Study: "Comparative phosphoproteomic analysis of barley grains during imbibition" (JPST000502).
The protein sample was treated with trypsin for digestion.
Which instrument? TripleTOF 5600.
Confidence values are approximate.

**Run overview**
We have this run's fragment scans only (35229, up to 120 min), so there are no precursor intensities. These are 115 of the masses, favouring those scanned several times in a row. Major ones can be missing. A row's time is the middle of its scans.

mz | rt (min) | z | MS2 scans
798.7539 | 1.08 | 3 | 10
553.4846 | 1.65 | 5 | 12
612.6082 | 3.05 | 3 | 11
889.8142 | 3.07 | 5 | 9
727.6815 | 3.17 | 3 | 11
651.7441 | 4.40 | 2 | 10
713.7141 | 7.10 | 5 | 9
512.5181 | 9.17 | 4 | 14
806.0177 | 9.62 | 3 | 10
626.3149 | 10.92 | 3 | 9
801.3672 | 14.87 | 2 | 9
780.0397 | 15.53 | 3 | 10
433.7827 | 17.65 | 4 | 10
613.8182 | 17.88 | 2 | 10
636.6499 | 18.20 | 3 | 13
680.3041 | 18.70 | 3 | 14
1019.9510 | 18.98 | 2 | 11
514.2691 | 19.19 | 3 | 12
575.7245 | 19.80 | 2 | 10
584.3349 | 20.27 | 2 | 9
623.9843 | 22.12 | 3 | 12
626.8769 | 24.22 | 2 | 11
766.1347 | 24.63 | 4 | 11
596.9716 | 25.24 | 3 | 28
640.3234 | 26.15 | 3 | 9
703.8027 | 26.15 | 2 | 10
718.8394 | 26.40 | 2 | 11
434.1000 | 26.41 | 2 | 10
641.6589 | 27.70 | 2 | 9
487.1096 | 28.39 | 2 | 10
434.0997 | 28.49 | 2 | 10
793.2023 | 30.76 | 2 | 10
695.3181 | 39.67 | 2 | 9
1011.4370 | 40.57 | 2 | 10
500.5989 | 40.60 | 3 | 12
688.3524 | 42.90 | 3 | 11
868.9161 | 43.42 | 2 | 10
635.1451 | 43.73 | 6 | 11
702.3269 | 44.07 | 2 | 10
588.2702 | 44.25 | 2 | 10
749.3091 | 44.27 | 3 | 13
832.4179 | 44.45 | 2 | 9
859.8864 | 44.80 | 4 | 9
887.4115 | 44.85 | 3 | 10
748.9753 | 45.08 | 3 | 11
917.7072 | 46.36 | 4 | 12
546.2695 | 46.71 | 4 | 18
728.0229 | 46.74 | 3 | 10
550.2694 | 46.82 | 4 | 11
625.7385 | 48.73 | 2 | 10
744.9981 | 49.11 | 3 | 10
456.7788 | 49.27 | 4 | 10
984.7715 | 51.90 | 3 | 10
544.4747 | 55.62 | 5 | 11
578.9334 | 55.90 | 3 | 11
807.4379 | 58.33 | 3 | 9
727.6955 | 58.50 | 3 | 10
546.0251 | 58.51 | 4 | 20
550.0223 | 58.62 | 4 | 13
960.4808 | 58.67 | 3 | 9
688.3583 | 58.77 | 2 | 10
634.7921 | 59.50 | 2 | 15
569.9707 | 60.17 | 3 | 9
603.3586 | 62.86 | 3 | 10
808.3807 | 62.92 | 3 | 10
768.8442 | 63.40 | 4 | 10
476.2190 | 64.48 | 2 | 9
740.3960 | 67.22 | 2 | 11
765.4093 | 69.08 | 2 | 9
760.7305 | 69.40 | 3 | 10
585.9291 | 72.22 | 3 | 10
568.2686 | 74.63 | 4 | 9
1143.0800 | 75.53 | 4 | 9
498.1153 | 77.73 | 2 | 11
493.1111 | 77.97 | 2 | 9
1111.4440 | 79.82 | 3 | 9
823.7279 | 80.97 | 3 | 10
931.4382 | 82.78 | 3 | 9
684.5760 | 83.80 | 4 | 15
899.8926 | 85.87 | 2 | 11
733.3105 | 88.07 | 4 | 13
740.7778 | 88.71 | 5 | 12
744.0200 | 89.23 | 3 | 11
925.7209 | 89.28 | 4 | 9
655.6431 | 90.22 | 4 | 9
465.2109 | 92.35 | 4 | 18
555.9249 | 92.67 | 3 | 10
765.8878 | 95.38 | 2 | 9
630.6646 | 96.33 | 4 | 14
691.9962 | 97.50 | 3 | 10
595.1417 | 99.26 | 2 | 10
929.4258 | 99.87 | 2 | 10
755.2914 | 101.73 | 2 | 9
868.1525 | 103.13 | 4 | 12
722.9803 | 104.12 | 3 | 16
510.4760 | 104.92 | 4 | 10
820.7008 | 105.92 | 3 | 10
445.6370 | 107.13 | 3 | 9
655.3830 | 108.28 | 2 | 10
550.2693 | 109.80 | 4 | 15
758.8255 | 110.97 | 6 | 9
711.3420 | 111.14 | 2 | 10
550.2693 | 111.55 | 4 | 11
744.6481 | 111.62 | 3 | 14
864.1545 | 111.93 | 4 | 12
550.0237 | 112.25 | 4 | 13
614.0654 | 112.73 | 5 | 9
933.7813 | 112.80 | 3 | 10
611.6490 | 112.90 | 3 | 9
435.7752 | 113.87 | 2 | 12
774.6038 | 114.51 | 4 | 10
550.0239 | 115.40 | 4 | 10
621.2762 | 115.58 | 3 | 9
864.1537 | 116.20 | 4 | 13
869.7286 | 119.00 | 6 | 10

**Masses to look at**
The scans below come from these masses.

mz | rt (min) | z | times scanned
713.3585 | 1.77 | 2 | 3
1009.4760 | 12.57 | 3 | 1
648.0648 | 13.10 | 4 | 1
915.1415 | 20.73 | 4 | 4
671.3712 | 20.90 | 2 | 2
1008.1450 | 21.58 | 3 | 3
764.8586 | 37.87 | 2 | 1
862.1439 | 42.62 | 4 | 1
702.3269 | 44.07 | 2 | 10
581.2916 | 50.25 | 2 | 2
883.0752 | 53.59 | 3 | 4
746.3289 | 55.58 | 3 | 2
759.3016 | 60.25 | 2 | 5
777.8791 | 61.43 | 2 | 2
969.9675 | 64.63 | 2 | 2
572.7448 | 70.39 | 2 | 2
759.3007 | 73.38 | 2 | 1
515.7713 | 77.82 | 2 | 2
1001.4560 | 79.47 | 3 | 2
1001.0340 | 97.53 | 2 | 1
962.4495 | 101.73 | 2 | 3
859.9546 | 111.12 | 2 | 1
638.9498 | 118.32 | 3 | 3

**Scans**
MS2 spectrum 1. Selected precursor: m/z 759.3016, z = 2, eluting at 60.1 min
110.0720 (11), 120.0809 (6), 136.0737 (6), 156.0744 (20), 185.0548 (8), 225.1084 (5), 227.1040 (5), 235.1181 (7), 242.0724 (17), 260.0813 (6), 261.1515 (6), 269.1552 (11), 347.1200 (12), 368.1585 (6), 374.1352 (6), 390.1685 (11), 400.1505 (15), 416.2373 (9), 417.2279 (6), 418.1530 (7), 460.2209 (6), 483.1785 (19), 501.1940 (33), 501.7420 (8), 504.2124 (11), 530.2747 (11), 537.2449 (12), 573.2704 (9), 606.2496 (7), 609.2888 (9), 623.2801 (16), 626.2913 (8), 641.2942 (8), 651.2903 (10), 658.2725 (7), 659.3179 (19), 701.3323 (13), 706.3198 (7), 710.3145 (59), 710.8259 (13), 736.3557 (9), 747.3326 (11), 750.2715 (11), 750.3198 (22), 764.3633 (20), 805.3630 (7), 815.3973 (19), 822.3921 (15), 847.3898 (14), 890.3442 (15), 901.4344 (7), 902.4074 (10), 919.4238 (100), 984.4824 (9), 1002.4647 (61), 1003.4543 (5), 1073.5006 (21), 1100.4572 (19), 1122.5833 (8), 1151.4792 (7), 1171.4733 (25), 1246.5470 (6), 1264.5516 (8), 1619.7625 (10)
Potential peptides:
* DSGSAT(+79.97)PYENFLH: 0.99
Annotated peaks: 156.0744 [y1] | 416.2373 [y3] | 530.2747 [y4] | 659.3179 [y5] | 822.3921 [y6] | 919.4238 [y7] | 460.2209 [y7++] | 1100.4572 [y8] | 1171.4733 [y9] | 658.2725 [y11++] | 347.1200 [b4] | 418.1530 [b5] | 641.2942 [y5-H2O] | 805.3630 [y6-NH3] | 901.4344 [y7-H2O] | 902.4074 [y7-NH3] | 1002.4647 [y8-H3PO4] | 501.7420 [y8-H3PO4++] | 1073.5006 [y9-H3PO4] | 609.2888 [y11-H3PO4++] | 185.0548 [b2-H2O] | 242.0724 [b3-H2O] | 400.1505 [b5-H2O] | 501.1940 [b6-H3PO4] | 890.3442 [b9-H3PO4] | 1151.4792 [b11-H3PO4] | 1264.5516 [b12-H3PO4] | 710.3145 [precursor-H3PO4++] | 390.1685 [int PYE] | 504.2124 [int PYEN] | 764.3633 [int PYENFL] | 110.0720 [imm H] | 120.0809 [imm F] | 136.0737 [imm Y]

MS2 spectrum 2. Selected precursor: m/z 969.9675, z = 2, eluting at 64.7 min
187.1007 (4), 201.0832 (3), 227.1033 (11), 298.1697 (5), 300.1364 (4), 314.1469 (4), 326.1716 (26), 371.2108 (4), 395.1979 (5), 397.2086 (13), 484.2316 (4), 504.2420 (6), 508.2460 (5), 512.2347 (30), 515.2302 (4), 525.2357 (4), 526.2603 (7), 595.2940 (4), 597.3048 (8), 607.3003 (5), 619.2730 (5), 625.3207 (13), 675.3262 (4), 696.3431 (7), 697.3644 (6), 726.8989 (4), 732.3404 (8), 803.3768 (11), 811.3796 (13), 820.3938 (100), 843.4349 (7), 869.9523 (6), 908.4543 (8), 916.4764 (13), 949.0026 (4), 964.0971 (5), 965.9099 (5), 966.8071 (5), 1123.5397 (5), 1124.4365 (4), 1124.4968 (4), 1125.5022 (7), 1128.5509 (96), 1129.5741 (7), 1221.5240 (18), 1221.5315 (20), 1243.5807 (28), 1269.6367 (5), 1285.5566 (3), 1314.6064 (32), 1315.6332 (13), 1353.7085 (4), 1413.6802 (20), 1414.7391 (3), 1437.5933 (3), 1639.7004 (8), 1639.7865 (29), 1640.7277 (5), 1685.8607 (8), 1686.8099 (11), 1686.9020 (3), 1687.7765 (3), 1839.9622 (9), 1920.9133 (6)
Potential peptides:
* EAVPEVADPDLALDEAER: 0.99
Annotated peaks: 504.2420 [y4] | 619.2730 [y5] | 732.3404 [y6] | 803.3768 [y7] | 916.4764 [y8] | 1128.5509 [y10] | 1243.5807 [y11] | 1314.6064 [y12] | 1413.6802 [y13] | 1639.7865 [y15] | 820.3938 [y15++] | 201.0832 [b2] | 397.2086 [b4] | 526.2603 [b5] | 625.3207 [b6] | 696.3431 [b7] | 811.3796 [b8] | 508.2460 [b5-H2O] | 607.3003 [b6-H2O] | 227.1033 [int PE] | 326.1716 [int VPE] | 512.2347 [int PEVAD]

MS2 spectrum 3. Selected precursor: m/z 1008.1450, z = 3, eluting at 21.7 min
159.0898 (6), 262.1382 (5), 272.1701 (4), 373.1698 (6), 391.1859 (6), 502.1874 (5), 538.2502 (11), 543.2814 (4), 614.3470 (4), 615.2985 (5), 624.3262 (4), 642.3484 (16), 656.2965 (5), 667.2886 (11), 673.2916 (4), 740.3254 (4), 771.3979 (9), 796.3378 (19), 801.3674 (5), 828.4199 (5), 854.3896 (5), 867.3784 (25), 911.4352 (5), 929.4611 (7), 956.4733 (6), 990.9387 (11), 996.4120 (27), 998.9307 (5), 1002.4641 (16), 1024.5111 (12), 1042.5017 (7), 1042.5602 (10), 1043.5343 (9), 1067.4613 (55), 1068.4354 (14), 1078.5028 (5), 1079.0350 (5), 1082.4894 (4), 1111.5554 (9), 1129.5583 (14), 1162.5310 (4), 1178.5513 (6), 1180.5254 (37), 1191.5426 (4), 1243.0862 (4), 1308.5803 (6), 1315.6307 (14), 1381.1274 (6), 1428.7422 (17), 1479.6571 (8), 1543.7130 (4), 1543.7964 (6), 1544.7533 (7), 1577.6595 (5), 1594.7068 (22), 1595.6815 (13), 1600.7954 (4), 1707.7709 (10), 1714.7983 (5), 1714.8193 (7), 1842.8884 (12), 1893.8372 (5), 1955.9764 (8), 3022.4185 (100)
Potential peptides:
* KVEDAVEGTISWLDGNQLAEAEEFEDK: 0.99
Annotated peaks: 262.1382 [y2] | 391.1859 [y3] | 538.2502 [y4] | 667.2886 [y5] | 796.3378 [y6] | 867.3784 [y7] | 996.4120 [y8] | 1067.4613 [y9] | 1180.5254 [y10] | 1308.5803 [y11] | 1479.6571 [y13] | 740.3254 [y13++] | 1594.7068 [y14] | 1707.7709 [y15] | 854.3896 [y15++] | 1893.8372 [y16] | 990.9387 [y17++] | 543.2814 [b5] | 642.3484 [b6] | 771.3979 [b7] | 828.4199 [b8] | 929.4611 [b9] | 1042.5602 [b10] | 1129.5583 [b11] | 1315.6307 [b12] | 1428.7422 [b13] | 1600.7954 [b15] | 1714.8193 [b16] | 1842.8884 [b17] | 1955.9764 [b18] | 1178.5513 [b22++] | 1243.0862 [b23++] | 1381.1274 [b25++] | 373.1698 [y3-H2O] | 1162.5310 [y10-H2O] | 1577.6595 [y14-NH3] | 624.3262 [b6-H2O] | 911.4352 [b9-H2O] | 1024.5111 [b10-H2O] | 1111.5554 [b11-H2O] | 614.3470 [a6] | 1002.4641 [precursor-NH3+++] | 3022.4185 [precursor] | 159.0898 [imm W]

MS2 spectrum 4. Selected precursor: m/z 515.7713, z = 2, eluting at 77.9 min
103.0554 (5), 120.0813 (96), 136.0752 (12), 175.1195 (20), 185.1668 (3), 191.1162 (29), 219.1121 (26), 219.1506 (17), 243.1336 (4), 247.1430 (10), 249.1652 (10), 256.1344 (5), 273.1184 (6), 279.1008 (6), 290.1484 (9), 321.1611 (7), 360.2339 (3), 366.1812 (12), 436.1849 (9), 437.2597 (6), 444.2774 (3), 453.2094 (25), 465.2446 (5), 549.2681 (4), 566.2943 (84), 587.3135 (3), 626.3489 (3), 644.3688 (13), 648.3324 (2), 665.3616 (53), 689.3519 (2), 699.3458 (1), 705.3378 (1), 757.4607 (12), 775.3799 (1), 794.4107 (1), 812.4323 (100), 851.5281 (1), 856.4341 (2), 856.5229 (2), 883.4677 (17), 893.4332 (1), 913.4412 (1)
Potential peptides:
* FAFVLYDR: 0.99
Annotated peaks: 175.1195 [y1] | 290.1484 [y2] | 453.2094 [y3] | 566.2943 [y4] | 665.3616 [y5] | 812.4323 [y6] | 883.4677 [y7] | 219.1121 [b2] | 366.1812 [b3] | 465.2446 [b4] | 856.4341 [b7] | 273.1184 [y2-NH3] | 436.1849 [y3-NH3] | 549.2681 [y4-NH3] | 648.3324 [y5-NH3] | 794.4107 [y6-H2O] | 191.1162 [a2] | 219.1506 [int FV-CO] | 247.1430 [int FV] | 120.0813 [imm F] | 136.0752 [imm Y]

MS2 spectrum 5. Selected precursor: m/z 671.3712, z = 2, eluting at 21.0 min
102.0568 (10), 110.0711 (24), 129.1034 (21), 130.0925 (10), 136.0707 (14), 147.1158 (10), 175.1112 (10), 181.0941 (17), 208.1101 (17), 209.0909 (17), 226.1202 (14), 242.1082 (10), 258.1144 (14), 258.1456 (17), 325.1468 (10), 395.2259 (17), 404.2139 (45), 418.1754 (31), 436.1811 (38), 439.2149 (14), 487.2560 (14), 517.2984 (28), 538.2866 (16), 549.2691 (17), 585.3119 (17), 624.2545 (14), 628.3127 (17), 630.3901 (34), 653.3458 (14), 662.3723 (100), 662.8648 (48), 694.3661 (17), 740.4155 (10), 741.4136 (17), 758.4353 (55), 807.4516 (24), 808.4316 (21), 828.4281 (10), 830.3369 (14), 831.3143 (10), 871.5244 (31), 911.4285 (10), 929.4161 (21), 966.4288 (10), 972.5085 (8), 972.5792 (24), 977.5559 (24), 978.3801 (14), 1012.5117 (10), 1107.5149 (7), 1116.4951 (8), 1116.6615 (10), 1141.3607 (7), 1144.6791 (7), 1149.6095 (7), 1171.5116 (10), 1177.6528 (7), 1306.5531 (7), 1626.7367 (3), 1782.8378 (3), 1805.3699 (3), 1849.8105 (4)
Potential peptides:
* QPGSTIQILGAEK: 0.99
Annotated peaks: 404.2139 [y4] | 517.2984 [y5] | 630.3901 [y6] | 758.4353 [y7] | 871.5244 [y8] | 972.5792 [y9] | 226.1202 [b2] | 129.1034 [y1-H2O] | 258.1456 [y2-H2O] | 740.4155 [y7-H2O] | 741.4136 [y7-NH3] | 208.1101 [b2-H2O] | 209.0909 [b2-NH3] | 807.4516 [b8-H2O] | 808.4316 [b8-NH3] | 977.5559 [b10-H2O] | 662.3723 [precursor-H2O++] | 662.8648 [precursor-NH3++]

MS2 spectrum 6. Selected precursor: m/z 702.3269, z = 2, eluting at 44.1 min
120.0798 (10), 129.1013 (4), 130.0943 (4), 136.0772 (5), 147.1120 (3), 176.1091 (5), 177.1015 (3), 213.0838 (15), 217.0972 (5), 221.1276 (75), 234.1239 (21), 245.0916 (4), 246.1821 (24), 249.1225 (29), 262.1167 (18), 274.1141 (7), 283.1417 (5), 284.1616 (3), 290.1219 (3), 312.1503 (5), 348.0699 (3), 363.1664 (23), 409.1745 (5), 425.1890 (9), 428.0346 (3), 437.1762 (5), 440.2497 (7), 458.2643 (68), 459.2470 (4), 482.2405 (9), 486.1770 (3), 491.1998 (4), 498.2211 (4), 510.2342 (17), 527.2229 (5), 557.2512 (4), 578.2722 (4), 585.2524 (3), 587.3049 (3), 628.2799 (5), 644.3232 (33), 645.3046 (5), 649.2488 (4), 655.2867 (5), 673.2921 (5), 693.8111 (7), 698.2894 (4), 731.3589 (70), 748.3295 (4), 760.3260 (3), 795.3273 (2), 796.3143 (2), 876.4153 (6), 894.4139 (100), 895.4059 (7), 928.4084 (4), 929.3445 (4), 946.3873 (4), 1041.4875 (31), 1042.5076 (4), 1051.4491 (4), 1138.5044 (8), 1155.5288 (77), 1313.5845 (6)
Potential peptides:
* TFNFYSGEPDVK: 0.99
Annotated peaks: 147.1120 [y1] | 246.1821 [y2] | 458.2643 [y4] | 587.3049 [y5] | 644.3232 [y6] | 731.3589 [y7] | 894.4139 [y8] | 1041.4875 [y9] | 1155.5288 [y10] | 578.2722 [y10++] | 249.1225 [b2] | 363.1664 [b3] | 510.2342 [b4] | 673.2921 [b5] | 760.3260 [b6] | 946.3873 [b8] | 129.1013 [y1-H2O] | 440.2497 [y4-H2O] | 876.4153 [y8-H2O] | 1138.5044 [y10-NH3] | 655.2867 [b5-H2O] | 221.1276 [a2] | 482.2405 [a4] | 645.3046 [a5] | 693.8111 [precursor-NH3++] | 234.1239 [int FN-CO] | 262.1167 [int FN] | 120.0798 [imm F] | 136.0772 [imm Y]

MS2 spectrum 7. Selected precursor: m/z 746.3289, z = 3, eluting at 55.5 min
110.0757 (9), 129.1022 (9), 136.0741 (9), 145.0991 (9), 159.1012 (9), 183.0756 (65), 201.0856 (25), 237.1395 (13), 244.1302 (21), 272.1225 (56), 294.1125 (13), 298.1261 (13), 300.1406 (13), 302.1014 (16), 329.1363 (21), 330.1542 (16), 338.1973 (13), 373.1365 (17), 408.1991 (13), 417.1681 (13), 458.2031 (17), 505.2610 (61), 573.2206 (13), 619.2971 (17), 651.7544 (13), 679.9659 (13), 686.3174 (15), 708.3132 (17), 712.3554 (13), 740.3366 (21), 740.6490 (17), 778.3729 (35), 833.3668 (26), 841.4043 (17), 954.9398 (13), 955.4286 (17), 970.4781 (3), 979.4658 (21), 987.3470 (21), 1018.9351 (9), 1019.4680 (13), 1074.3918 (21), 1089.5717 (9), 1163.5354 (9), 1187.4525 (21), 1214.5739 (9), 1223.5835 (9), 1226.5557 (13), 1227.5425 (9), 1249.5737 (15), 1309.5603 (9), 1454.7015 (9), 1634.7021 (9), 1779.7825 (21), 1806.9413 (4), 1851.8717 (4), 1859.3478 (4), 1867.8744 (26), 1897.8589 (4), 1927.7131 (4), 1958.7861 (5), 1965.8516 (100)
Potential peptides:
* (+42.01)-SAAGEDIVQHLSS(+79.97)NSNPSSSK: 0.35
* (+42.01)-SAAGEDIVQHLS(+79.97)SNSNPSSSK: 0.30
* (+42.01)-SAAGEDIVQHLSSNS(+79.97)NPSSSK: 0.20
These differ only in where the modification sits.
Annotated peaks (top candidate): 408.1991 [y4] | 505.2610 [y5] | 619.2971 [y6] | 1074.3918 [y10] | 1779.7825 [y16] | 1965.8516 [y18] | 1018.9351 [y19++] | 201.0856 [b2] | 272.1225 [b3] | 573.2206 [b6] | 129.1022 [y1-H2O] | 1226.5557 [y12-H3PO4] | 841.4043 [y16-H3PO4++] | 1867.8744 [y18-H3PO4] | 183.0756 [b2-H2O] | 1634.7021 [b16-H3PO4] | 244.1302 [a3] | 740.3366 [precursor-H2O+++] | 740.6490 [precursor-NH3+++]

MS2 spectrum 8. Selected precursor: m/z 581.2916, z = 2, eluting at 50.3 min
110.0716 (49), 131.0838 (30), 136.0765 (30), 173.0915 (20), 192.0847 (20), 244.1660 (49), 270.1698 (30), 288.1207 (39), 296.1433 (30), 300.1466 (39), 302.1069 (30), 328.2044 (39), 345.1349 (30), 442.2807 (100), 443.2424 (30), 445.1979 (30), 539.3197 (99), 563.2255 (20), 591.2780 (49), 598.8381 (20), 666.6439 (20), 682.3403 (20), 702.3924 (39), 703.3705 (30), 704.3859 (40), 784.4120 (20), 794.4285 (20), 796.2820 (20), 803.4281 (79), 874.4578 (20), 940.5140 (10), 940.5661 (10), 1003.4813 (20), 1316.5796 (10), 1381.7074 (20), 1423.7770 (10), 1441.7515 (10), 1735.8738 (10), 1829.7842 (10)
Potential peptides: none found

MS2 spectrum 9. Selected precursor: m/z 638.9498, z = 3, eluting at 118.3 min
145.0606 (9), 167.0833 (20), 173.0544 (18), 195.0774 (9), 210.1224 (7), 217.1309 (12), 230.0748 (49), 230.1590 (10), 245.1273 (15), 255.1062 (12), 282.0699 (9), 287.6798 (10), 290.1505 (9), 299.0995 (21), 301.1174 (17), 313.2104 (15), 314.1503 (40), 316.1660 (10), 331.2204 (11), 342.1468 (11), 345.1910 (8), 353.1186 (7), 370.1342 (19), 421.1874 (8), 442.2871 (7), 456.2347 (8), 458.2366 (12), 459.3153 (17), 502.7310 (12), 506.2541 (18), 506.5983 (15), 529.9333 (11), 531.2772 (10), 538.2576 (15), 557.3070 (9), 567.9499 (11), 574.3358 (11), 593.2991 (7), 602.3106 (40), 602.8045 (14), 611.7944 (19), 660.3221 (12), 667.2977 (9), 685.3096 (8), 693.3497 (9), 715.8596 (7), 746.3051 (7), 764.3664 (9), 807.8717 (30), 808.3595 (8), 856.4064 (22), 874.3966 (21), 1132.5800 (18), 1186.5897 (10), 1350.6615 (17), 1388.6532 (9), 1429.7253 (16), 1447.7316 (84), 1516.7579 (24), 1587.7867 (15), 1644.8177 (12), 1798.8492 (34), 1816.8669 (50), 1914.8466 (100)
Potential peptides:
* DGGAS(+79.97)PFAAAVSDDDRRK: 0.99
Annotated peaks: 459.3153 [y3] | 230.1590 [y3++] | 574.3358 [y4] | 287.6798 [y4++] | 345.1910 [y5++] | 531.2772 [y9++] | 1132.5800 [y10] | 602.3106 [y11++] | 1350.6615 [y12] | 1447.7316 [y13] | 807.8717 [y14++] | 173.0544 [b2] | 230.0748 [b3] | 301.1174 [b4] | 442.2871 [y3-NH3] | 557.3070 [y4-NH3] | 874.3966 [y7-NH3] | 1186.5897 [y11-NH3] | 593.2991 [y11-H2O++] | 1429.7253 [y13-H2O] | 715.8596 [y13-NH3++] | 1516.7579 [y14-H3PO4] | 1587.7867 [y15-H3PO4] | 1644.8177 [y16-H3PO4] | 370.1342 [b5-H3PO4] | 145.0606 [a2] | 1914.8466 [precursor] | 245.1273 [int PF] | 290.1505 [int FAA] | 313.2104 [int RR] | 316.1660 [int PFA]

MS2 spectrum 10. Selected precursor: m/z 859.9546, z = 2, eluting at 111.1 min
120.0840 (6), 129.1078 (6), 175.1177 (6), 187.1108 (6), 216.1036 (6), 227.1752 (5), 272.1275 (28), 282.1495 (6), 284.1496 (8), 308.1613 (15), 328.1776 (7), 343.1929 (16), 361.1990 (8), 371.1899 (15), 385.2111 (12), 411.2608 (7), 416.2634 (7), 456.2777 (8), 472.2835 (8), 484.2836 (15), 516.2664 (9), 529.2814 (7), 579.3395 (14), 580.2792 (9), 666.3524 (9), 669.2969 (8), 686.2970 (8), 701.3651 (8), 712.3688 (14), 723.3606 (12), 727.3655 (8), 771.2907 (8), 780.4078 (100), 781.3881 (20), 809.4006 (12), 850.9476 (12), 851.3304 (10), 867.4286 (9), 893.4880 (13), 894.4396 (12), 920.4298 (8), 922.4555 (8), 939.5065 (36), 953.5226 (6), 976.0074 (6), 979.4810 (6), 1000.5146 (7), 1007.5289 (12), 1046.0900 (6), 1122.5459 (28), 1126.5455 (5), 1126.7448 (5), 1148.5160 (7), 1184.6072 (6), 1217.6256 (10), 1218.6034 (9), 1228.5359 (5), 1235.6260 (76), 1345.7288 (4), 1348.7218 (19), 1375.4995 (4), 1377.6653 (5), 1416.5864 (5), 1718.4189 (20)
Potential peptides:
* GVDVILDNIGGSYLQR: 0.99
Annotated peaks: 175.1177 [y1] | 416.2634 [y3] | 666.3524 [y5] | 780.4078 [y7] | 893.4880 [y8] | 1007.5289 [y9] | 1122.5459 [y10] | 1235.6260 [y11] | 1348.7218 [y12] | 272.1275 [b3] | 371.1899 [b4] | 484.2836 [b5] | 939.5065 [b9] | 1217.6256 [y11-H2O] | 1218.6034 [y11-NH3] | 579.3395 [b6-H2O] | 809.4006 [b8-NH3] | 850.9476 [precursor-H2O++] | 227.1752 [int IL]

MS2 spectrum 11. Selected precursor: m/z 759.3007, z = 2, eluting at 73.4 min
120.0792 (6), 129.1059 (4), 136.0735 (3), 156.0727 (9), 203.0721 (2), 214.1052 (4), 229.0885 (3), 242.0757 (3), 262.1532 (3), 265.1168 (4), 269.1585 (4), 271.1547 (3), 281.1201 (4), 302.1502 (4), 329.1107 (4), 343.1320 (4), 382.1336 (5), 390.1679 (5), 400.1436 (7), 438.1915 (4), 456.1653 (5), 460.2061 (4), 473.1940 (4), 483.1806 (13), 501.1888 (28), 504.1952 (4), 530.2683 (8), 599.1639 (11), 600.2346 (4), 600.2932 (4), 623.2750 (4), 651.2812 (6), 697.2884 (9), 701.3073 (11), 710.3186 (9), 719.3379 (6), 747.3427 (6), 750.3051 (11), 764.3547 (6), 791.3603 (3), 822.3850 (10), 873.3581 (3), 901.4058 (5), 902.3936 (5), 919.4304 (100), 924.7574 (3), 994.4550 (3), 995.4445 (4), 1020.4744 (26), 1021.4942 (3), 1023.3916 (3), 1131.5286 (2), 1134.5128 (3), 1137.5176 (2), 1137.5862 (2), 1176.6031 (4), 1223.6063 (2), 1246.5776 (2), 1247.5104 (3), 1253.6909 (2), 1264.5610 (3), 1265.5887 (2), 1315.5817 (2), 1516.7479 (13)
The same precursor as scan 1, but 13 min later. A modification may sit on another residue here, which would move the fragments between the two sites. Shared peaks include scan 1's y4, y6 and y7.
Potential peptides:
* DSGS(+79.97)ATPYENFLH: 0.70
* DS(+79.97)GSATPYENFLH: 0.30
These differ only in where the modification sits.
Annotated peaks (top candidate): 269.1585 [y2] | 530.2683 [y4] | 822.3850 [y6] | 919.4304 [y7] | 1020.4744 [y8] | 599.1639 [b6] | 901.4058 [y7-H2O] | 902.3936 [y7-NH3] | 242.0757 [b3-H2O] | 329.1107 [b4-H3PO4] | 400.1436 [b5-H3PO4] | 501.1888 [b6-H3PO4] | 1264.5610 [b12-H3PO4] | 710.3186 [precursor-H3PO4++] | 750.3051 [precursor-H2O++] | 764.3547 [int PYENFL] | 120.0792 [imm F] | 136.0735 [imm Y]

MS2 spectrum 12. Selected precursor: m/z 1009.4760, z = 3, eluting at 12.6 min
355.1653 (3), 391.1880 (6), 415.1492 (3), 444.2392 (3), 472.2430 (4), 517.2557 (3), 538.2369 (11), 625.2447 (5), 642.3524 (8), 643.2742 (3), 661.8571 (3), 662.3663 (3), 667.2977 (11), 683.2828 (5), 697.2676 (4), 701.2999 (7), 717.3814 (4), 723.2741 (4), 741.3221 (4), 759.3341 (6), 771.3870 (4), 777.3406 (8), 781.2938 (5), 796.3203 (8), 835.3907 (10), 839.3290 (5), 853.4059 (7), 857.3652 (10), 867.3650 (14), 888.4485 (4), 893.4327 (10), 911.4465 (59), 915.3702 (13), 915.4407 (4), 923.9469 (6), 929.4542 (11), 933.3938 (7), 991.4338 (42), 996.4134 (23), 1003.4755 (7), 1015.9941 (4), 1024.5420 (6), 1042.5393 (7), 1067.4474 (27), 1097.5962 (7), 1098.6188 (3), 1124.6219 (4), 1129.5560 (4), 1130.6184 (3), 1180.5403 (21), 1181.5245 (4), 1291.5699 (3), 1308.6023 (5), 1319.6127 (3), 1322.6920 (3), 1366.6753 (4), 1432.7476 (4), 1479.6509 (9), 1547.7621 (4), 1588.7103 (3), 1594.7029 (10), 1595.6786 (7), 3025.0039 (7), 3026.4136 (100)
Relative to scan 3, the neutral mass is about 3.99 Da heavier. Recurring here: scan 3's y6, y7, y8, y9, y10, y11, y13 and y14. Moved by the same mass: scan 3's b13 to 1432.7476.
Potential peptides:
* KVEDAVEGTISW(+3.99)LDGNQLAEAEEFEDK: 0.85
Annotated peaks: 391.1880 [y3] | 667.2977 [y5] | 796.3203 [y6] | 867.3650 [y7] | 996.4134 [y8] | 1067.4474 [y9] | 1180.5403 [y10] | 1308.6023 [y11] | 1479.6509 [y13] | 1594.7029 [y14] | 472.2430 [b4] | 642.3524 [b6] | 771.3870 [b7] | 929.4542 [b9] | 1042.5393 [b10] | 1129.5560 [b11] | 1432.7476 [b13] | 1547.7621 [b14] | 923.9469 [b17++] | 1015.9941 [b19++] | 1291.5699 [y11-NH3] | 911.4465 [b9-H2O] | 1024.5420 [b10-H2O] | 915.4407 [b17-NH3++] | 1003.4755 [precursor-H2O+++] | 3026.4136 [precursor]

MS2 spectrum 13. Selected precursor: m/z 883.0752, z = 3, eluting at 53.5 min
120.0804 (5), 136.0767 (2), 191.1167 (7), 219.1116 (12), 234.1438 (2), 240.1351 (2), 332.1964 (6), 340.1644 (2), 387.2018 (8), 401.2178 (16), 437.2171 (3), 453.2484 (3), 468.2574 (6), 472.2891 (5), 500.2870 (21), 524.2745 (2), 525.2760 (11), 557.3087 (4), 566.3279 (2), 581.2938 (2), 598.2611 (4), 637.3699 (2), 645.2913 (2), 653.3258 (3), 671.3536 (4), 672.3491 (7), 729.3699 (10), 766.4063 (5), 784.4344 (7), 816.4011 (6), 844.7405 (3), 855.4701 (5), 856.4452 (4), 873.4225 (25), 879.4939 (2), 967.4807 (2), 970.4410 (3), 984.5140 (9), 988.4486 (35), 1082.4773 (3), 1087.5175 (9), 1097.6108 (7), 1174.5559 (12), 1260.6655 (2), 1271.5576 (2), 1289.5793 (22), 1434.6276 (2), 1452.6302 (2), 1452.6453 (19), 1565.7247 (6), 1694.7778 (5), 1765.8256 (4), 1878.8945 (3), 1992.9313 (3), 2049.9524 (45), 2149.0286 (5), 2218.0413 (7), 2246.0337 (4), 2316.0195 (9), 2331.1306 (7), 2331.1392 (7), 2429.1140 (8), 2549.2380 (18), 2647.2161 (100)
Potential peptides:
* AFLS(+79.97)VGNLAELYDSVDGSGFGPHSK: 0.99
Annotated peaks: 234.1438 [y2] | 468.2574 [y4] | 525.2760 [y5] | 672.3491 [y6] | 729.3699 [y7] | 816.4011 [y8] | 873.4225 [y9] | 437.2171 [y9++] | 988.4486 [y10] | 1087.5175 [y11] | 1174.5559 [y12] | 1289.5793 [y13] | 645.2913 [y13++] | 1452.6453 [y14] | 1565.7247 [y15] | 1694.7778 [y16] | 1765.8256 [y17] | 1878.8945 [y18] | 1992.9313 [y19] | 2049.9524 [y20] | 2149.0286 [y21] | 2316.0195 [y22] | 2429.1140 [y23] | 219.1116 [b2] | 332.1964 [b3] | 598.2611 [b5] | 1082.4773 [b10] | 970.4410 [y10-H2O] | 1271.5576 [y13-H2O] | 1434.6276 [y14-H2O] | 2218.0413 [y22-H3PO4] | 2331.1306 [y23-H3PO4] | 401.2178 [b4-H3PO4] | 500.2870 [b5-H3PO4] | 557.3087 [b6-H3PO4] | 671.3536 [b7-H3PO4] | 784.4344 [b8-H3PO4] | 855.4701 [b9-H3PO4] | 984.5140 [b10-H3PO4] | 1097.6108 [b11-H3PO4] | 1260.6655 [b12-H3PO4] | 191.1167 [a2] | 2647.2161 [precursor] | 120.0804 [imm F] | 136.0767 [imm Y]

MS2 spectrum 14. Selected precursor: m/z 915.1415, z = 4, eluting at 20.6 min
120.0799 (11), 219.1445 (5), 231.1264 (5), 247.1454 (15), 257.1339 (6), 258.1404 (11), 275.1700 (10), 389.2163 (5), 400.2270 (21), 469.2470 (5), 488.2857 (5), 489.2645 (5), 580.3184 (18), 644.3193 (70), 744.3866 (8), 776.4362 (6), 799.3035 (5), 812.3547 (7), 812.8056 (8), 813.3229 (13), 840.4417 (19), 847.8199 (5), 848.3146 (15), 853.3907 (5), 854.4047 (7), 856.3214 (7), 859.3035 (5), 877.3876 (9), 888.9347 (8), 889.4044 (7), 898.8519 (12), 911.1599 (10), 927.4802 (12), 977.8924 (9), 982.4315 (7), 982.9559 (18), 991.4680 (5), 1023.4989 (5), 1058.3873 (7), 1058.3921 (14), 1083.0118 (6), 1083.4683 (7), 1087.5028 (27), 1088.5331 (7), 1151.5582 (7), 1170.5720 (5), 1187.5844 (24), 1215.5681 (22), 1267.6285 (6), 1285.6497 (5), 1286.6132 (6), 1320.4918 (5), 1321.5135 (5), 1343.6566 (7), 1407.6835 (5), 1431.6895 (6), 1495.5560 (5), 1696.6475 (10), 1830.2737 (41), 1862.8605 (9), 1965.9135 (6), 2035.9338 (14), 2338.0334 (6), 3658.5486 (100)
Potential peptides:
* AKHDSDSDSDFDSSEATSAPRS(+79.97)PTPLEEEVDQK: 0.40
* AKHDSDSDSDFDSSEATS(+79.97)APRSPTPLEEEVDQK: 0.10
* AKHDSDSDSDFDSSEATSAPRSPT(+79.97)PLEEEVDQK: 0.05
These differ only in where the modification sits.
Annotated peaks (top candidate): 275.1700 [y2] | 489.2645 [y4] | 1187.5844 [y10] | 1862.8605 [y16] | 2338.0334 [y21] | 1058.3921 [b10] | 1320.4918 [b12] | 847.8199 [b16++] | 258.1404 [y2-NH3] | 120.0799 [imm F]
Probably co-isolated: VFLQQQC(+57.02)SPVPM(+15.99)PQR, 2+, precursor 915.95. Ions: 247.1454 [b2] | 400.2270 [y3] | 488.2857 [b4] | 644.3193 [y5] | 840.4417 [y7] | 991.4680 [b8] | 1087.5028 [y9]

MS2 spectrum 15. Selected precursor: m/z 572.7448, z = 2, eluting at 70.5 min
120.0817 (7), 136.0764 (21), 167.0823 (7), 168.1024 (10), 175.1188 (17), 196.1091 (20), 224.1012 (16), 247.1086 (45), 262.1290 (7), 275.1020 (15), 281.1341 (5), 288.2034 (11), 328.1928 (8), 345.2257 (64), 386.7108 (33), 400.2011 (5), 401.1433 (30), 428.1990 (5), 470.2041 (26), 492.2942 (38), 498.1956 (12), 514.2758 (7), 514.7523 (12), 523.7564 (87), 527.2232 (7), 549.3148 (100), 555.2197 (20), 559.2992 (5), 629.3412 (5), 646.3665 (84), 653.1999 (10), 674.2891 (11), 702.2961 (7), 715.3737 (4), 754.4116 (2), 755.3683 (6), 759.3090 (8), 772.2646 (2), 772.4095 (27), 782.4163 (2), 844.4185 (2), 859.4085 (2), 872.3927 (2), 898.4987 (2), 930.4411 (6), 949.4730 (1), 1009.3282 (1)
Potential peptides:
* (-17.03)-QYGS(+79.97)PGFGLR: 0.99
Annotated peaks: 175.1188 [y1] | 288.2034 [y2] | 345.2257 [y3] | 492.2942 [y4] | 549.3148 [y5] | 646.3665 [y6] | 275.1020 [b2] | 653.1999 [b6] | 629.3412 [y6-NH3] | 772.4095 [y8-H3PO4] | 386.7108 [y8-H3PO4++] | 401.1433 [b4-H3PO4] | 498.1956 [b5-H3PO4] | 555.2197 [b6-H3PO4] | 702.2961 [b7-H3PO4] | 759.3090 [b8-H3PO4] | 872.3927 [b9-H3PO4] | 247.1086 [a2] | 523.7564 [precursor-H3PO4++] | 120.0817 [imm F] | 136.0764 [imm Y]

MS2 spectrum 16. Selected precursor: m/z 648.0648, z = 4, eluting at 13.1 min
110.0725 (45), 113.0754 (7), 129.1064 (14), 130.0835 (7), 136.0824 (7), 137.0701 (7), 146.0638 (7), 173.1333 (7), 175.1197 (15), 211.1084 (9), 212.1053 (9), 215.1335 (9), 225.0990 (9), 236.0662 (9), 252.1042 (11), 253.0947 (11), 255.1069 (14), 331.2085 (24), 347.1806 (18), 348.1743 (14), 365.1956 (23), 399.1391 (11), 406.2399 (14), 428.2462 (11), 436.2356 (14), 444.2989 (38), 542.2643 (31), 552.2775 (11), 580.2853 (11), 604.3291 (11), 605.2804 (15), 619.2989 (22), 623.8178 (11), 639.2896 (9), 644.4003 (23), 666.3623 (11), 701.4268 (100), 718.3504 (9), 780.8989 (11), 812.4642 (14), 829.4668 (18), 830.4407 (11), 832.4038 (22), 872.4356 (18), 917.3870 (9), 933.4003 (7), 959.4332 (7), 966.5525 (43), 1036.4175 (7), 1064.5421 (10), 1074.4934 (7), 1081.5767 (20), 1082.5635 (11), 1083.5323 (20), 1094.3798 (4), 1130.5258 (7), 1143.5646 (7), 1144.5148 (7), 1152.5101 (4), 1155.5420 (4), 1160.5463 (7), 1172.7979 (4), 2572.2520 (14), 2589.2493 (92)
Potential peptides:
* LNHANS(+79.97)VNVNDHLDHQGSIIGVR: 0.99
Annotated peaks: 175.1197 [y1] | 331.2085 [y3] | 444.2989 [y4] | 644.4003 [y6] | 701.4268 [y7] | 966.5525 [y9] | 1081.5767 [y10] | 666.3623 [y12++] | 780.8989 [y14++] | 830.4407 [y15++] | 365.1956 [b3] | 436.2356 [b4] | 812.4642 [y8-NH3] | 406.2399 [y8-H2O++] | 1064.5421 [y10-NH3] | 211.1084 [b2-NH3] | 347.1806 [b3-H2O] | 619.2989 [b6-H3PO4] | 718.3504 [b7-H3PO4] | 832.4038 [b8-H3PO4] | 1160.5463 [b11-H3PO4] | 2589.2493 [precursor] | 225.0990 [int DH-CO] | 253.0947 [int DH] | 110.0725 [imm H]

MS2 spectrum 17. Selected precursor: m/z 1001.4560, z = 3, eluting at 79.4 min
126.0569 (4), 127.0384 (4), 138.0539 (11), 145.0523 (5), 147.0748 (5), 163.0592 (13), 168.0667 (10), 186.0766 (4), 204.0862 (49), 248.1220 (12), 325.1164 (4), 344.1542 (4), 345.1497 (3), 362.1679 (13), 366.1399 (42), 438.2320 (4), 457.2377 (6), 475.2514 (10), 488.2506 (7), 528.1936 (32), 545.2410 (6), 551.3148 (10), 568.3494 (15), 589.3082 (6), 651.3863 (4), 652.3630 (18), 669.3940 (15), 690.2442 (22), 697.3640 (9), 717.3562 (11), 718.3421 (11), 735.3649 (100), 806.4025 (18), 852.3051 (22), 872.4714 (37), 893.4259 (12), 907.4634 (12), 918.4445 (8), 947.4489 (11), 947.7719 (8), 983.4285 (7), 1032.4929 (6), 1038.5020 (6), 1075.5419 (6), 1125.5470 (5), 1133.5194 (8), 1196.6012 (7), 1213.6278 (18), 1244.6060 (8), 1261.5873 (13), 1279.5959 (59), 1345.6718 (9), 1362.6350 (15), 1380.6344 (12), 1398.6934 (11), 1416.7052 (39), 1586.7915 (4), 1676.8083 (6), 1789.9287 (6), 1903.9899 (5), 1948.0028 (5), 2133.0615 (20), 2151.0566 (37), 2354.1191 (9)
Potential peptides: none found

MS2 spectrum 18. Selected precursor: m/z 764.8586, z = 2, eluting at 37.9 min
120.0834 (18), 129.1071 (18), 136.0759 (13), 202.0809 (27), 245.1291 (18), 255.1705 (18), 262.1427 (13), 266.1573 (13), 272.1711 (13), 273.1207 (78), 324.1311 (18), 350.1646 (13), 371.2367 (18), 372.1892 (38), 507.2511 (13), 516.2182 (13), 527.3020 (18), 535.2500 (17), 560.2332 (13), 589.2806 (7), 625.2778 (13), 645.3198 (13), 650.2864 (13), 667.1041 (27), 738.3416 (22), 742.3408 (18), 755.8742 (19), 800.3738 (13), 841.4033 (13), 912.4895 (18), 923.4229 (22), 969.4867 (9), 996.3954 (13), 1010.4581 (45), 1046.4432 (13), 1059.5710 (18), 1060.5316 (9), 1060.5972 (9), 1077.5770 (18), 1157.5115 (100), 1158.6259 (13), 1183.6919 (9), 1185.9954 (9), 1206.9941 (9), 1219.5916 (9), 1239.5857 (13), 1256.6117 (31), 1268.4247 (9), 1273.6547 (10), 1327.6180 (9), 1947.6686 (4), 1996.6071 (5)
Potential peptides:
* NSAVFSNALSS(+79.97)PVR: 0.90
* NSAVFSNALS(+79.97)SPVR: 0.05
These differ only in where the modification sits.
Annotated peaks (top candidate): 371.2367 [y3] | 625.2778 [y5] | 738.3416 [y6] | 923.4229 [y8] | 1010.4581 [y9] | 1157.5115 [y10] | 1256.6117 [y11] | 1327.6180 [y12] | 202.0809 [b2] | 273.1207 [b3] | 372.1892 [b4] | 527.3020 [y5-H3PO4] | 912.4895 [y9-H3PO4] | 1059.5710 [y10-H3PO4] | 1158.6259 [y11-H3PO4] | 1239.5857 [y11-NH3] | 245.1291 [a3] | 120.0834 [imm F]

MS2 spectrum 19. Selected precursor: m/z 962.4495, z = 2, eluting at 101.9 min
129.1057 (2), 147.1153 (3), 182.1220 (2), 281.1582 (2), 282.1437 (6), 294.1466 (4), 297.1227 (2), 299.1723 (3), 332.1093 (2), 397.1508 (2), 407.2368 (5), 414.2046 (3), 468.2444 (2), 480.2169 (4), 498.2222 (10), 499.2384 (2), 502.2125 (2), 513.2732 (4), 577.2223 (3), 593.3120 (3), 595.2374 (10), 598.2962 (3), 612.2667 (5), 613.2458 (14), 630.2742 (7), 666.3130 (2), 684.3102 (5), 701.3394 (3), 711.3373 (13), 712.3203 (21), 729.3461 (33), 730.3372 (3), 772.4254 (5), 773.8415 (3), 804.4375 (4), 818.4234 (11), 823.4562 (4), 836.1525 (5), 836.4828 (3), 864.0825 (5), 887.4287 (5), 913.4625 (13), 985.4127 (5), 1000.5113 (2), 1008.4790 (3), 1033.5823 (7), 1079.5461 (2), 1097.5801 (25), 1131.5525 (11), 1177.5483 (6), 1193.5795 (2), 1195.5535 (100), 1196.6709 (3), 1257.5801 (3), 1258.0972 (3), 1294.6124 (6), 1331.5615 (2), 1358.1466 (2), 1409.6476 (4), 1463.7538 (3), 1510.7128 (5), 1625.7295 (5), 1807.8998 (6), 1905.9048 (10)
Potential peptides:
* QGLDTDVPLS(+79.97)PQWLM(+15.99)K: 0.99
Annotated peaks: 147.1153 [y1] | 294.1466 [y2] | 407.2368 [y3] | 593.3120 [y4] | 818.4234 [y6] | 985.4127 [y7] | 1195.5535 [y9] | 1294.6124 [y10] | 1409.6476 [y11] | 1510.7128 [y12] | 1625.7295 [y13] | 299.1723 [b3] | 414.2046 [b4] | 630.2742 [b6] | 729.3461 [b7] | 1331.5615 [b12] | 887.4287 [y7-H3PO4] | 1000.5113 [y8-H3PO4] | 1097.5801 [y9-H3PO4] | 1177.5483 [y9-H2O] | 1196.6709 [y10-H3PO4] | 281.1582 [b3-H2O] | 282.1437 [b3-NH3] | 498.2222 [b5-NH3] | 612.2667 [b6-H2O] | 613.2458 [b6-NH3] | 711.3373 [b7-H2O] | 712.3203 [b7-NH3] | 913.4625 [precursor-H3PO4++] | 332.1093 [int DTD]

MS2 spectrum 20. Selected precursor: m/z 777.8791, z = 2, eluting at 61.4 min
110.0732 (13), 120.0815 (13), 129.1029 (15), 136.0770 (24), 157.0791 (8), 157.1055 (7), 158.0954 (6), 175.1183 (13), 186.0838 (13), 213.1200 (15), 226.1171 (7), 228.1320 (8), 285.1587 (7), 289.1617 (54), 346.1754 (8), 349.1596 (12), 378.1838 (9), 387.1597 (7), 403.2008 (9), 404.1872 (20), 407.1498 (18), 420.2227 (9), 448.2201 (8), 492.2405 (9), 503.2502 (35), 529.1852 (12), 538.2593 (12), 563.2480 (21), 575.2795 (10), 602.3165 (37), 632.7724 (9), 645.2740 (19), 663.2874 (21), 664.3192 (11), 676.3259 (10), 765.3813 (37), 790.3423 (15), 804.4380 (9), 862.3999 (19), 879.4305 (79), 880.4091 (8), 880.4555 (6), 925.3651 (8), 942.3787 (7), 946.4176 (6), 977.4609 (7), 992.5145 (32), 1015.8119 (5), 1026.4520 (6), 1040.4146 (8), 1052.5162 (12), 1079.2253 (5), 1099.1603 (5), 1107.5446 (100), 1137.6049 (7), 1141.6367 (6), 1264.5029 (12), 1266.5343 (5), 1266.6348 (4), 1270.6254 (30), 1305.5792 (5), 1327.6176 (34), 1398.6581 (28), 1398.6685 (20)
Potential peptides:
* GVAGYDINYVVDGGR: 0.99
Annotated peaks: 175.1183 [y1] | 289.1617 [y3] | 404.1872 [y4] | 503.2502 [y5] | 602.3165 [y6] | 765.3813 [y7] | 879.4305 [y8] | 992.5145 [y9] | 1107.5446 [y10] | 1270.6254 [y11] | 1327.6176 [y12] | 664.3192 [y12++] | 1398.6685 [y13] | 228.1320 [b3] | 285.1587 [b4] | 448.2201 [b5] | 563.2480 [b6] | 676.3259 [b7] | 1052.5162 [b10] | 158.0954 [y1-NH3] | 387.1597 [y4-NH3] | 862.3999 [y8-NH3] | 129.1029 [a2] | 420.2227 [a5] | 136.0770 [imm Y]

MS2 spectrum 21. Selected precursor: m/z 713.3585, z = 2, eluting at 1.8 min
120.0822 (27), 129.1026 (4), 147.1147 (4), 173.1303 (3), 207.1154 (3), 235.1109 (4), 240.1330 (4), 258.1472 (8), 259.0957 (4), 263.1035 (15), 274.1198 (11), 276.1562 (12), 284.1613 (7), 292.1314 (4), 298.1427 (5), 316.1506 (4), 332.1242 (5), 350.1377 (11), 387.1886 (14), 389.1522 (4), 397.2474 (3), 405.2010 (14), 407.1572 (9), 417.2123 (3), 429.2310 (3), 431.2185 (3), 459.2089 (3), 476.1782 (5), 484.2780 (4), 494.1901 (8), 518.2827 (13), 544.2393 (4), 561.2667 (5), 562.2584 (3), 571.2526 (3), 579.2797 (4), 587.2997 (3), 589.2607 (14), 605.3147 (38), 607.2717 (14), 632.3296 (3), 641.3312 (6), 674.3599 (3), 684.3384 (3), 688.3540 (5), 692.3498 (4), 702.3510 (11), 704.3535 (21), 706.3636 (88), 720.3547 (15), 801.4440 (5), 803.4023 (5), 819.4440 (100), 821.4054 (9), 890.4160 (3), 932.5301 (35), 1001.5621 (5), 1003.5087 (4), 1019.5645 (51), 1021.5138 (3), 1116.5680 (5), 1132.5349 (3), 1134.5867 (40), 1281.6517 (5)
Potential peptides:
* GSFDSLLTSLEEK: 0.99
Annotated peaks: 147.1147 [y1] | 276.1562 [y2] | 405.2010 [y3] | 518.2827 [y4] | 605.3147 [y5] | 706.3636 [y6] | 819.4440 [y7] | 932.5301 [y8] | 1019.5645 [y9] | 1134.5867 [y10] | 1281.6517 [y11] | 641.3312 [y11++] | 292.1314 [b3] | 407.1572 [b4] | 494.1901 [b5] | 607.2717 [b6] | 720.3547 [b7] | 821.4054 [b8] | 1021.5138 [b10] | 129.1026 [y1-H2O] | 258.1472 [y2-H2O] | 387.1886 [y3-H2O] | 587.2997 [y5-H2O] | 688.3540 [y6-H2O] | 801.4440 [y7-H2O] | 1001.5621 [y9-H2O] | 1116.5680 [y10-H2O] | 632.3296 [y11-H2O++] | 274.1198 [b3-H2O] | 389.1522 [b4-H2O] | 476.1782 [b5-H2O] | 589.2607 [b6-H2O] | 702.3510 [b7-H2O] | 803.4023 [b8-H2O] | 890.4160 [b9-H2O] | 1003.5087 [b10-H2O] | 1132.5349 [b11-H2O] | 579.2797 [a6] | 704.3535 [precursor-H2O++] | 263.1035 [int FD] | 298.1427 [int DSL-H2O] | 316.1506 [int DSL] | 332.1242 [int SFD-H2O] | 350.1377 [int SFD] | 459.2089 [int SLEE] | 120.0822 [imm F]

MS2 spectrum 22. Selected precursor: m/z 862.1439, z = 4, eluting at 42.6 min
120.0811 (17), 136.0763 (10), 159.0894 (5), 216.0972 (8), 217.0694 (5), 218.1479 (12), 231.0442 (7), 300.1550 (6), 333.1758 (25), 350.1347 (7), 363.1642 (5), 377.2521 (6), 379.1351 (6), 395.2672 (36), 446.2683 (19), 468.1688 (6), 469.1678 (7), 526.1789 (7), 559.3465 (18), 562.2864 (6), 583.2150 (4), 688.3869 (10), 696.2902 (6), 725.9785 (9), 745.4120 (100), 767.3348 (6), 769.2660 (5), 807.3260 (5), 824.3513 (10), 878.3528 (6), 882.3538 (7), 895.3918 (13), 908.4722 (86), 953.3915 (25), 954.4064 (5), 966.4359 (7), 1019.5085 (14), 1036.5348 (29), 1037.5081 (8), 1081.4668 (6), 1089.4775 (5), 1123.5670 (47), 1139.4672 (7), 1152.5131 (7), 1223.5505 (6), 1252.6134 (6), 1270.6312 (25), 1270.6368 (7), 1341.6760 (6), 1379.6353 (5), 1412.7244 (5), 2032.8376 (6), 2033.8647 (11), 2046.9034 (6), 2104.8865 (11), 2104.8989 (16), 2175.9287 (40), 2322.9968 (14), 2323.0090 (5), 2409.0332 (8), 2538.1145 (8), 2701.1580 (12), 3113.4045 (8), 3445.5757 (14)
Potential peptides:
* C(+305.07)FVGGLAWATDDHNLQAAFSQYGEILDAK: 0.85
Annotated peaks: 218.1479 [y2] | 333.1758 [y3] | 446.2683 [y4] | 559.3465 [y5] | 688.3869 [y6] | 745.4120 [y7] | 908.4722 [y8] | 1036.5348 [y9] | 1123.5670 [y10] | 562.2864 [y10++] | 1270.6312 [y11] | 1341.6760 [y12] | 1412.7244 [y13] | 769.2660 [b5] | 882.3538 [b6] | 953.3915 [b7] | 1139.4672 [b8] | 2033.8647 [b16] | 2104.8865 [b17] | 2175.9287 [b18] | 2322.9968 [b19] | 2538.1145 [b21] | 2701.1580 [b22] | 3113.4045 [b26] | 1019.5085 [y9-NH3] | 1252.6134 [y11-H2O] | 3445.5757 [precursor] | 216.0972 [int SQ] | 300.1550 [int GEI] | 350.1347 [int YGE] | 469.1678 [int TDDH] | 120.0811 [imm F] | 136.0763 [imm Y] | 159.0894 [imm W]

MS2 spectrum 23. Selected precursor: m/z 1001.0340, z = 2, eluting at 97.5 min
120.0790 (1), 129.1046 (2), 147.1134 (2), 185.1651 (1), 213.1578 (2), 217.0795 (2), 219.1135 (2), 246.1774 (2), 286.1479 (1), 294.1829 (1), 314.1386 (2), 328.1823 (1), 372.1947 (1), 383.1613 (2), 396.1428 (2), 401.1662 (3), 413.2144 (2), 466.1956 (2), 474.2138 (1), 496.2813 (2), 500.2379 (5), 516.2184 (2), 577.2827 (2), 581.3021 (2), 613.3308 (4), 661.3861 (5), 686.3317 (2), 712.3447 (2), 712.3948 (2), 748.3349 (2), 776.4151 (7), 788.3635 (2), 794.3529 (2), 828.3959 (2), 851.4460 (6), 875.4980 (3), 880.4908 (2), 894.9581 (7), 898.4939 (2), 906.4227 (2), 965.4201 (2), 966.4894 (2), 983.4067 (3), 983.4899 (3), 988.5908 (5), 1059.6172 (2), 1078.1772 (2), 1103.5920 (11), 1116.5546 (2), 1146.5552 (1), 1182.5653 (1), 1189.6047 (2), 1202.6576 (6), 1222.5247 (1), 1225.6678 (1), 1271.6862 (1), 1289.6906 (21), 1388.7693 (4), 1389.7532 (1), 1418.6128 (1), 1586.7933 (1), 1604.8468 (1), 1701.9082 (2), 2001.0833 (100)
Potential peptides:
* LVSPSEVSVDLVDGGSTIVK: 0.90
Annotated peaks: 147.1134 [y1] | 246.1774 [y2] | 661.3861 [y7] | 776.4151 [y8] | 875.4980 [y9] | 1103.5920 [y11] | 1202.6576 [y12] | 1289.6906 [y13] | 1388.7693 [y14] | 1604.8468 [y16] | 1701.9082 [y17] | 851.4460 [y17++] | 894.9581 [y18++] | 213.1578 [b2] | 613.3308 [b6] | 712.3948 [b7] | 898.4939 [b9] | 1225.6678 [b12] | 1271.6862 [y13-H2O] | 880.4908 [b9-H2O] | 185.1651 [a2] | 2001.0833 [precursor] | 401.1662 [int SPSE] | 500.2379 [int PSEVS]

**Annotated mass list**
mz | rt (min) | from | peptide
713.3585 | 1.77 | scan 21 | GSFDSLLTSLEEK
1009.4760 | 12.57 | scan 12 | KVEDAVEGTISW(+3.99)LDGNQLAEAEEFEDK
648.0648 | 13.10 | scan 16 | LNHANS(+79.97)VNVNDHLDHQGSIIGVR
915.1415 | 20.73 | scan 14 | AKHDSDSDSDFDSSEATSAPRS(+79.97)PTPLEEEVDQK (only a guess)
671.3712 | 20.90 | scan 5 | QPGSTIQILGAEK
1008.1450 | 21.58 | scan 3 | KVEDAVEGTISWLDGNQLAEAEEFEDK
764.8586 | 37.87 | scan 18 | NSAVFSNALSS(+79.97)PVR (site uncertain)
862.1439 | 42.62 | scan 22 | C(+305.07)FVGGLAWATDDHNLQAAFSQYGEILDAK
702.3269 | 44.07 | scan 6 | TFNFYSGEPDVK
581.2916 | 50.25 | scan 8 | unassigned
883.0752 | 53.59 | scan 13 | AFLS(+79.97)VGNLAELYDSVDGSGFGPHSK
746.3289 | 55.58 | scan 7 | (+42.01)-SAAGEDIVQHLSS(+79.97)NSNPSSSK (site uncertain)
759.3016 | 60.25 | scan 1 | DSGSAT(+79.97)PYENFLH
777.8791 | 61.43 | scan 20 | GVAGYDINYVVDGGR
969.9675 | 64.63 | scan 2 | EAVPEVADPDLALDEAER
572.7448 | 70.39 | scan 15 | (-17.03)-QYGS(+79.97)PGFGLR
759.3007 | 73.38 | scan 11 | DSGS(+79.97)ATPYENFLH (site uncertain)
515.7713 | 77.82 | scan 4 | FAFVLYDR
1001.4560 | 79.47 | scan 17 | unassigned
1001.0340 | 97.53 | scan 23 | LVSPSEVSVDLVDGGSTIVK
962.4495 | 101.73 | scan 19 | QGLDTDVPLS(+79.97)PQWLM(+15.99)K
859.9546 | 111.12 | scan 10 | GVDVILDNIGGSYLQR
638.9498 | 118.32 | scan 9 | DGGAS(+79.97)PFAAAVSDDDRRK